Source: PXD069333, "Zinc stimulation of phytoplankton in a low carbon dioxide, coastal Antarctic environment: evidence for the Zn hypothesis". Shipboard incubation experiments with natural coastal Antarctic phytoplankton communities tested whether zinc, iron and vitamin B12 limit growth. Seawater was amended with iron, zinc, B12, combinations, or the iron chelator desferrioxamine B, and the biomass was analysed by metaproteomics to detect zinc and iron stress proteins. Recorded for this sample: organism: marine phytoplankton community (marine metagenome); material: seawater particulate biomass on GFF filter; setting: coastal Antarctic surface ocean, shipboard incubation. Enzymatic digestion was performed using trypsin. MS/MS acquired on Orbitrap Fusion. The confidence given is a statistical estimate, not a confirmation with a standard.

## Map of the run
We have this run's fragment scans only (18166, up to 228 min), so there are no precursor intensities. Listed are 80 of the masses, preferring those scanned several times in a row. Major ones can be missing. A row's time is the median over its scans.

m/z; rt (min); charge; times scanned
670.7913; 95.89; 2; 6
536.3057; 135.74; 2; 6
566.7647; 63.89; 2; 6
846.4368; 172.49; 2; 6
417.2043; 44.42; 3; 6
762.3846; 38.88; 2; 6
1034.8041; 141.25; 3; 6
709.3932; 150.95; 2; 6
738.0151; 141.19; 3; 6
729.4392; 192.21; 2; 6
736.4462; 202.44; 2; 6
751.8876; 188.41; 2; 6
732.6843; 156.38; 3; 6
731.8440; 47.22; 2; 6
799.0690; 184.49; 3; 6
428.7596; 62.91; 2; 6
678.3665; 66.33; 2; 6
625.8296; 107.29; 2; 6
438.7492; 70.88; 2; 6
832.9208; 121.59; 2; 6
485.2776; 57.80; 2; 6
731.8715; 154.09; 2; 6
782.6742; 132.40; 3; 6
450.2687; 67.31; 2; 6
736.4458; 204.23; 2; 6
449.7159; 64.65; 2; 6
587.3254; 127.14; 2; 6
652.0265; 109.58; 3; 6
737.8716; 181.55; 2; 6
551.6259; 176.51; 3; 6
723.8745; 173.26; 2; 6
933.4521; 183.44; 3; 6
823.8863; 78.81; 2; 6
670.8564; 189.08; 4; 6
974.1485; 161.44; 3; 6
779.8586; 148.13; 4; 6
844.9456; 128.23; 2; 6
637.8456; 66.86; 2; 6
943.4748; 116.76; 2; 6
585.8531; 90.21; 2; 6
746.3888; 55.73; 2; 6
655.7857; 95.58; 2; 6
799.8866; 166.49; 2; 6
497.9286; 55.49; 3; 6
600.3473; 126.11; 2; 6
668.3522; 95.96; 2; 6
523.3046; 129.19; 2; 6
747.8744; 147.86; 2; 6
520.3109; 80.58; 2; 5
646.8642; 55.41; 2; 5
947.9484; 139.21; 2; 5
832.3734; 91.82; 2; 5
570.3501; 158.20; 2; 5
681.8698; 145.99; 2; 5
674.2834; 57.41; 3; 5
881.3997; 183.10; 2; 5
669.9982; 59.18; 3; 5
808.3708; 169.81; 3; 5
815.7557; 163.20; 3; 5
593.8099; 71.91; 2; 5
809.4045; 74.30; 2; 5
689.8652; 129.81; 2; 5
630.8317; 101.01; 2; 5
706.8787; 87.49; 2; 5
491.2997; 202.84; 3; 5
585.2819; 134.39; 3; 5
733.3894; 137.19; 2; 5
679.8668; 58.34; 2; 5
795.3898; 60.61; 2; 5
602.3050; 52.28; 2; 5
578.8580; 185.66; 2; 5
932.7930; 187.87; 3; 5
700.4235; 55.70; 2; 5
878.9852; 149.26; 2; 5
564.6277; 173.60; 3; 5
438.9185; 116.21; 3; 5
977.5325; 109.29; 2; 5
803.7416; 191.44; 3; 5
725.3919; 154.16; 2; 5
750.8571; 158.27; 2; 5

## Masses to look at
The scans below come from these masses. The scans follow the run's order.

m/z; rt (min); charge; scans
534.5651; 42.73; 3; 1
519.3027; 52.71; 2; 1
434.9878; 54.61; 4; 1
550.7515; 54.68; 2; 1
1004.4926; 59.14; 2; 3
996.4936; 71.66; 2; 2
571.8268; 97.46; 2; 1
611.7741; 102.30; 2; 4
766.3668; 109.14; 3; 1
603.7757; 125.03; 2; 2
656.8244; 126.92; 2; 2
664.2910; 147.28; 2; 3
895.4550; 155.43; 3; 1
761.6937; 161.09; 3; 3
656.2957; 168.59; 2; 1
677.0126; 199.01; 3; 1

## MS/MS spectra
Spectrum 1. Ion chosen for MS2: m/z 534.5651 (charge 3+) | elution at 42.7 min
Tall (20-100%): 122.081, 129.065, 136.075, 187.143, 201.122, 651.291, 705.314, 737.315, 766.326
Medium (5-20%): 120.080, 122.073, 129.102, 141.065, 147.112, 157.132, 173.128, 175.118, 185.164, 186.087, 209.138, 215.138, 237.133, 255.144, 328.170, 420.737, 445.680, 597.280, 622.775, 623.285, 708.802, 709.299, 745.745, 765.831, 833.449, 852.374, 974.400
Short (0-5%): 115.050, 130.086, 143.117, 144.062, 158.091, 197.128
Proposed peptides:
  AGGDGGGRPGDWSC(cam)PR - 0.99
Annotated peaks: 651.29: y12++ | 129.07: b2 | 705.31: y5 | 766.33: y15++ isotope | 737.32: y14++ | 765.83: y15++ | 709.30: y13++ isotope | 175.12: y1 | 974.40: y8 | 186.09: b3 | 708.80: y13++ | 622.78: y11++ | 255.14: y2-NH3 | 328.17: GGGR internal | 158.09: a3

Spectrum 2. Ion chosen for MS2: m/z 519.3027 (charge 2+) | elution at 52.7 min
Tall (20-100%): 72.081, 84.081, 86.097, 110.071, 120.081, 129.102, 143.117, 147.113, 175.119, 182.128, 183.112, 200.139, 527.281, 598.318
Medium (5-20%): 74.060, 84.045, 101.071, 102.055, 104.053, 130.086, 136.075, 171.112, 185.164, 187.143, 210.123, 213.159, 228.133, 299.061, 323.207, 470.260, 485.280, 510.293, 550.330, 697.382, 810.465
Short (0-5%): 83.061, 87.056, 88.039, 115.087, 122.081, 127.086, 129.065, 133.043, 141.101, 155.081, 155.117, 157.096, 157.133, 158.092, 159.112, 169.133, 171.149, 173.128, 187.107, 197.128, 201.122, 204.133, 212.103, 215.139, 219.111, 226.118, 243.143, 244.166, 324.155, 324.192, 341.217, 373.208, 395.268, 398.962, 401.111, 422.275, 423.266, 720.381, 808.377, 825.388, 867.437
Proposed peptides:
  QVLVAGPPEK - 0.99
Annotated peaks: 86.10: imm(L/I) | 72.08: imm(V) | 598.32: y6 | 200.14: a2 | 129.10: y1-H2O | 527.28: y5 | 84.08: imm(K-NH3) | 143.12: VA-CO internal | 147.11: y1 | 470.26: y4 | 84.05: imm(E-H2O) | 130.09: y1-NH3 | 101.07: a1 | 697.38: y7 | 510.29: p-H2O++ | 185.16: VL-CO internal | 810.47: y8 | 171.11: VA internal | 228.13: b2 | 210.12: b2-H2O | 323.21: b3-H2O | 213.16: VL internal | 550.33: b6-H2O | 102.06: imm(E) | 127.09: GP-CO internal | 155.08: GP internal | 373.21: y3 | 324.19: b3-NH3 | 422.28: b4-H2O | 324.16: PPE internal | 129.07: AG internal | 341.22: b3 | 226.12: AGP internal

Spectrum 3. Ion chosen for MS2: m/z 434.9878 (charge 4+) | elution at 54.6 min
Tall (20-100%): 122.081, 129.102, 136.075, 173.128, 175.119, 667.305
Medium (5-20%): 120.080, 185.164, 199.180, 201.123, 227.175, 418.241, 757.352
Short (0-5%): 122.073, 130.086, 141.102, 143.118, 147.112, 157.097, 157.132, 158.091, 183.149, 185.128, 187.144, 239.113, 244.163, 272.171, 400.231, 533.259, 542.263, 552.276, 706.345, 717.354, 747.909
Proposed peptides:
  LLVGASIHTQPSDKDR - 0.90
Annotated peaks: 175.12: y1 | 199.18: a2 | 418.24: y3 | 227.18: b2 | 717.35: y6 | 706.35: y13++ | 533.26: y4 | 542.26: y9++ | 400.23: y3-H2O | 158.09: y1-NH3

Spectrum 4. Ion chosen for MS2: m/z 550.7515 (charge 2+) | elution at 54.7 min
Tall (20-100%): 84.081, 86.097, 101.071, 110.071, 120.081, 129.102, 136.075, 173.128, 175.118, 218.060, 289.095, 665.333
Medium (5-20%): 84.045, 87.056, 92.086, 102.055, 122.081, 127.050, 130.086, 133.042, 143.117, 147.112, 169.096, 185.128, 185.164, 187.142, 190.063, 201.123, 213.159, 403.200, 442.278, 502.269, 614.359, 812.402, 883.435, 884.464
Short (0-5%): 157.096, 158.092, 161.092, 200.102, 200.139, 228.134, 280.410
Proposed peptides:
  C(cam)GAFYVNNR - 0.99
Annotated peaks: 120.08: imm(F) | 136.08: imm(Y) | 289.10: b3 | 218.06: b2 | 175.12: y1 | 665.33: y5 | 502.27: y4 | 133.04: a1 | 812.40: y6 | 87.06: imm(N) | 403.20: y3 | 883.44: y7 | 190.06: a2 | 158.09: y1-NH3

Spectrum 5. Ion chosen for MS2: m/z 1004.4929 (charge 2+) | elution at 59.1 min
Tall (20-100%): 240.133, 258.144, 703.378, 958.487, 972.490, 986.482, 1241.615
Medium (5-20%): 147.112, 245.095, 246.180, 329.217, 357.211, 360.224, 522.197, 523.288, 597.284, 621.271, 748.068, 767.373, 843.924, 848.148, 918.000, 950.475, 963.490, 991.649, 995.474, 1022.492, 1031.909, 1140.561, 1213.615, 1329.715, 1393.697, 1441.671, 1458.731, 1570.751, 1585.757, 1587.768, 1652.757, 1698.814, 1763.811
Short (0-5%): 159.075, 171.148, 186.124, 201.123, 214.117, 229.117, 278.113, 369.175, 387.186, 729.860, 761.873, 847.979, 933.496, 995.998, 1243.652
Proposed peptides:
  GTVVEETNRPGTPM(ox)YNVK - 0.99
Annotated peaks: 972.49: p-CH4SO++ | 986.48: b9 | 240.13: b3-H2O | 1241.62: b12 | 258.14: b3 | 958.49: a9 | 703.38: y6-CH4SO | 1587.77: y14-CH4SO | 360.22: y3 | 246.18: y2 | 1213.62: a12 | 995.47: p-H2O++ | 147.11: y1 | 767.37: y6 | 523.29: y4 | 1458.73: y13-CH4SO | 1393.70: y12 | 357.21: b4 | 1022.49: y9 | 522.20: PM(ox)YN internal | 597.28: b6-H2O | 245.10: PM(ox) internal | 1140.56: b11 | 621.27: PM(ox)YNV internal | 329.22: a4 | 761.87: y13++ | 229.12: VE internal | 186.12: NV-CO internal | 278.11: YN internal | 159.08: b2 | 201.12: TV internal | 214.12: NV internal

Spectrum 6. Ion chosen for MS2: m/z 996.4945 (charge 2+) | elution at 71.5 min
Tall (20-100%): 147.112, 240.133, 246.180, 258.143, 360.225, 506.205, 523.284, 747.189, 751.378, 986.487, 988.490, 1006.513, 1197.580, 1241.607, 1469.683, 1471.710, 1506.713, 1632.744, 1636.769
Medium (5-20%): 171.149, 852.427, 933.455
Compared with scan 5, the neutral mass is about 16.00 Da lighter. Shared peaks include scan 5's b3, b9, b12, y1, y2, y3 and y4. Moved by the same mass: that scan's y6 to 751.38, y9 to 1006.51.
Proposed peptides:
  GTVVEETNRPGTPMYNVK - 0.99
Annotated peaks: 240.13: b3-H2O | 1241.61: b12 | 258.14: b3 | 986.49: b9 | 751.38: y6 | 246.18: y2 | 1632.74: b15 | 1469.68: b14 | 988.49: y9-H2O | 147.11: y1 | 360.23: y3 | 1506.71: y13 | 523.28: y4 | 1006.51: y9 | 506.21: PMYN internal | 852.43: y7

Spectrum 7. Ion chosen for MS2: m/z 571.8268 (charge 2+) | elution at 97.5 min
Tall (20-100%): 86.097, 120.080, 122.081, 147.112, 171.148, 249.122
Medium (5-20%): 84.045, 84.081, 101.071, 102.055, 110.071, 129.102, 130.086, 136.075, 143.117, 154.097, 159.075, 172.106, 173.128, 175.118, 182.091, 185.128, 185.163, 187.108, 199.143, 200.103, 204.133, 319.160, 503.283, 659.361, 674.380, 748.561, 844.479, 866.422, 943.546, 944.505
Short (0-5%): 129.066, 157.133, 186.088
Proposed peptides:
  VVDGLGVAIDGK - 0.99
Annotated peaks: 86.10: imm(L/I) | 171.15: a2 | 147.11: y1 | 199.14: b2 | 944.51: y10 | 129.10: y1-H2O | 659.36: y7 | 130.09: y1-NH3 | 84.08: imm(K-NH3) | 503.28: y5 | 187.11: y2-NH3 | 319.16: y3 | 204.13: y2

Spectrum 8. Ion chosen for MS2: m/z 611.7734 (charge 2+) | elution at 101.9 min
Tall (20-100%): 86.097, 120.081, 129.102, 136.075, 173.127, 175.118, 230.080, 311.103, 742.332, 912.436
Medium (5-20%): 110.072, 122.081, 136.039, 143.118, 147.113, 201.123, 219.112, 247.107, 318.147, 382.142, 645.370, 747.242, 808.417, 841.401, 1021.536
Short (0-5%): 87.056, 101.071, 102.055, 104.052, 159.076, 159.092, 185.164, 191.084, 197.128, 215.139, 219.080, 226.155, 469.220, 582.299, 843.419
Proposed peptides:
  YM(ox)AVC(cam)LMYR - 0.99
Annotated peaks: 136.08: imm(Y) | 86.10: imm(L/I) | 912.44: y7 | 311.10: b2 | 742.33: y5 | 175.12: y1 | 247.11: b2-CH4SO | 841.40: y6 | 382.14: b3 | 318.15: M(ox)AV internal | 582.30: y4 | 191.08: M(ox)A-CO internal | 469.22: y3 | 219.08: M(ox)A internal | 104.05: imm(M)

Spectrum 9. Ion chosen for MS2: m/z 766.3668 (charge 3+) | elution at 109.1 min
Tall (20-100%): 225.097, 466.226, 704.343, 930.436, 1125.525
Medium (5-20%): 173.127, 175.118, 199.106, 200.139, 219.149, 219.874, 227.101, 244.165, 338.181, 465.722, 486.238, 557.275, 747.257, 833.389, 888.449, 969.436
Proposed peptides:
  FVENHLNDVGLEPEFASHSR - 0.90
Annotated peaks: 930.44: y8 | 704.34: y6 | 1125.53: b10 | 225.10: SH internal | 969.44: b8 | 199.11: EP-CO internal | 557.28: y5 | 486.24: y4 | 833.39: y7 | 465.72: y8++ | 175.12: y1 | 227.10: EP internal | 219.15: a2

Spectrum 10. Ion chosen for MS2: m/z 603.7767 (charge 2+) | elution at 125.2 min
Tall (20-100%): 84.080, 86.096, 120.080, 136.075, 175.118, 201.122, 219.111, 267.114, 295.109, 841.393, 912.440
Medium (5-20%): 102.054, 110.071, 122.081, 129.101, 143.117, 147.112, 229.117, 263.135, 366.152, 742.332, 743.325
Compared with scan 8, the neutral mass is about 15.99 Da lighter. Shared peaks include that scan's y1, y5, y6 and y7. Shifted by that mass: scan 8's b2 to 295.11.
Proposed peptides:
  YMAVC(cam)LMYR - 0.99
Annotated peaks: 86.10: imm(L/I) | 136.08: imm(Y) | 267.11: a2 | 912.44: y7 | 295.11: b2 | 175.12: y1 | 841.39: y6 | 742.33: y5

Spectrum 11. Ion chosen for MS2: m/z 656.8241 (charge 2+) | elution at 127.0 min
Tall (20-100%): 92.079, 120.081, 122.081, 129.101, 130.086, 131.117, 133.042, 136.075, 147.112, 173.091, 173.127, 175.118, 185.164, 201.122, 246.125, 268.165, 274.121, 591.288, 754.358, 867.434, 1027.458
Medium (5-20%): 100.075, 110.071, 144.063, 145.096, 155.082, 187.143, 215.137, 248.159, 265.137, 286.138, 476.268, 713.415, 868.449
Proposed peptides:
  ATLC(cam)IYDDLTK - 0.99
Annotated peaks: 136.08: imm(Y) | 754.36: y6 | 129.10: y1-H2O | 173.09: b2 | 867.43: y7 | 268.17: b3-H2O | 133.04: imm(C(cam)) | 1027.46: y8 | 130.09: y1-NH3 | 147.11: y1 | 591.29: y5 | 248.16: y2 | 155.08: b2-H2O | 476.27: y4 | 145.10: a2

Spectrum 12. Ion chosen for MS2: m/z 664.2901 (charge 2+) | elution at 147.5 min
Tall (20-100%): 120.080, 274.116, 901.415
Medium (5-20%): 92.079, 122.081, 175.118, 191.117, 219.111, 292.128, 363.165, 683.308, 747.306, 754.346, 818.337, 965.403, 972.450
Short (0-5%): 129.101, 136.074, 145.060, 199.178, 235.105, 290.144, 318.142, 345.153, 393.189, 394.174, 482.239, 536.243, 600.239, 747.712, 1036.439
Proposed peptides:
  GSFAFAFFM(diox)DR - 0.90
Annotated peaks: 120.08: imm(F) | 274.12: b3-H2O | 292.13: b3 | 175.12: y1 | 818.34: y6 | 965.40: y7 | 191.12: FA-CO internal | 219.11: FA internal | 747.31: y5 | 363.17: b4 | 235.11: SF internal | 1036.44: y8 | 600.24: y4 | 145.06: b2 | 290.14: y2 | 345.15: b4-H2O

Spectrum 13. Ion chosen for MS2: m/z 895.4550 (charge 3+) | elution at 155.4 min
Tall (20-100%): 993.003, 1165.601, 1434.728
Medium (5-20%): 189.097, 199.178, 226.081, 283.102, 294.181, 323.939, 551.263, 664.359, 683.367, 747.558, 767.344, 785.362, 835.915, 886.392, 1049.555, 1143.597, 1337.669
Proposed peptides:
  GNQSTVLGVAWHPTAPLVATSSTDFK - 0.90
Annotated peaks: 1434.73: y14 | 1165.60: y11 | 993.00: y19++ | 294.18: y2 | 767.34: y7-H2O | 1049.56: y20++ | 1337.67: y13 | 785.36: y7 | 283.10: b3-NH3

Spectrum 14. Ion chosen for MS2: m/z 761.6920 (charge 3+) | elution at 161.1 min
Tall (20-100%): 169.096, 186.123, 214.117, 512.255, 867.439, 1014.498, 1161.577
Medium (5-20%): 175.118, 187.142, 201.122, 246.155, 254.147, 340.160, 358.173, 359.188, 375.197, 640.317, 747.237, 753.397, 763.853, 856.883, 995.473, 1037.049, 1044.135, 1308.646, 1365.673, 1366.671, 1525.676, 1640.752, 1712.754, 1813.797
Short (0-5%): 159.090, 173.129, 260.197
Proposed peptides:
  NVSGITADC(cam)GFFFNLQHEAR - 0.99
Annotated peaks: 186.12: a2 | 1161.58: y9 | 214.12: b2 | 1014.50: y8 | 512.26: y4 | 867.44: y7 | 246.16: y2 | 640.32: y5 | 1308.65: y10 | 375.20: y3 | 1366.67: y11 isotope | 753.40: y6 | 1525.68: y12 | 175.12: y1 | 1365.67: y11 | 358.17: b4 | 359.19: SGIT internal | 340.16: b4-H2O

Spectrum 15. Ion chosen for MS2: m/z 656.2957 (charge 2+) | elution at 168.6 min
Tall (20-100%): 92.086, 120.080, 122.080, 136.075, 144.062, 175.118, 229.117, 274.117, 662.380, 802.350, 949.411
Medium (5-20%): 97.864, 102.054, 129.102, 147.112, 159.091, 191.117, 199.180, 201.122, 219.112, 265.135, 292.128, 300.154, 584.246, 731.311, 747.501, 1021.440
Relative to scan 12, the neutral mass is about 15.99 Da lighter. Shared peaks include that scan's b3 and y1. Moved by the same mass: that scan's y4 to 584.25, y5 to 731.31, y6 to 802.35, y7 to 949.41.
Proposed peptides:
  GSFAFAFFM(ox)DR - 0.99
Annotated peaks: 120.08: imm(F) | 175.12: y1 | 802.35: y6 | 274.12: b3-H2O | 949.41: y7 | 219.11: FA internal | 584.25: y4 | 731.31: y5 | 292.13: b3 | 191.12: FA-CO internal

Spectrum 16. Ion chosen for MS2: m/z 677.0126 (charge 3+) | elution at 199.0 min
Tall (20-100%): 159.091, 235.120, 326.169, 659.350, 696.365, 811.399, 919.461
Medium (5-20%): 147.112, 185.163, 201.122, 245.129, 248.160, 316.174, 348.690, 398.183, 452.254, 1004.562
Proposed peptides:
  YPHPVPLDLWDPFGFTK - 0.90
Annotated peaks: 696.37: y6 | 159.09: imm(W) | 919.46: b8 | 326.17: PLD internal | 235.12: PH internal | 811.40: y7 | 398.18: b3 | 348.69: y6++ | 452.25: y4 | 245.13: PF internal | 248.16: y2 | 147.11: y1

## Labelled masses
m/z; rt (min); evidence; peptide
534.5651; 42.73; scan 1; AGGDGGGRPGDWSC(cam)PR
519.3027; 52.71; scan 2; QVLVAGPPEK
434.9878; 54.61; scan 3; LLVGASIHTQPSDKDR
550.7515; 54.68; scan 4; C(cam)GAFYVNNR
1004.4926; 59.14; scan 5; GTVVEETNRPGTPM(ox)YNVK
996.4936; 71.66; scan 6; GTVVEETNRPGTPMYNVK
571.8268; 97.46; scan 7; VVDGLGVAIDGK
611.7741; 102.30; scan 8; YM(ox)AVC(cam)LMYR
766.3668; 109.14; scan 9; FVENHLNDVGLEPEFASHSR
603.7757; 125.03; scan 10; YMAVC(cam)LMYR
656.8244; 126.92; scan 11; ATLC(cam)IYDDLTK
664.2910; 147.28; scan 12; GSFAFAFFM(diox)DR
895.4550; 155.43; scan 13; GNQSTVLGVAWHPTAPLVATSSTDFK
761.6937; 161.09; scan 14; NVSGITADC(cam)GFFFNLQHEAR
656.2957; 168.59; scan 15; GSFAFAFFM(ox)DR
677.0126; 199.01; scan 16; YPHPVPLDLWDPFGFTK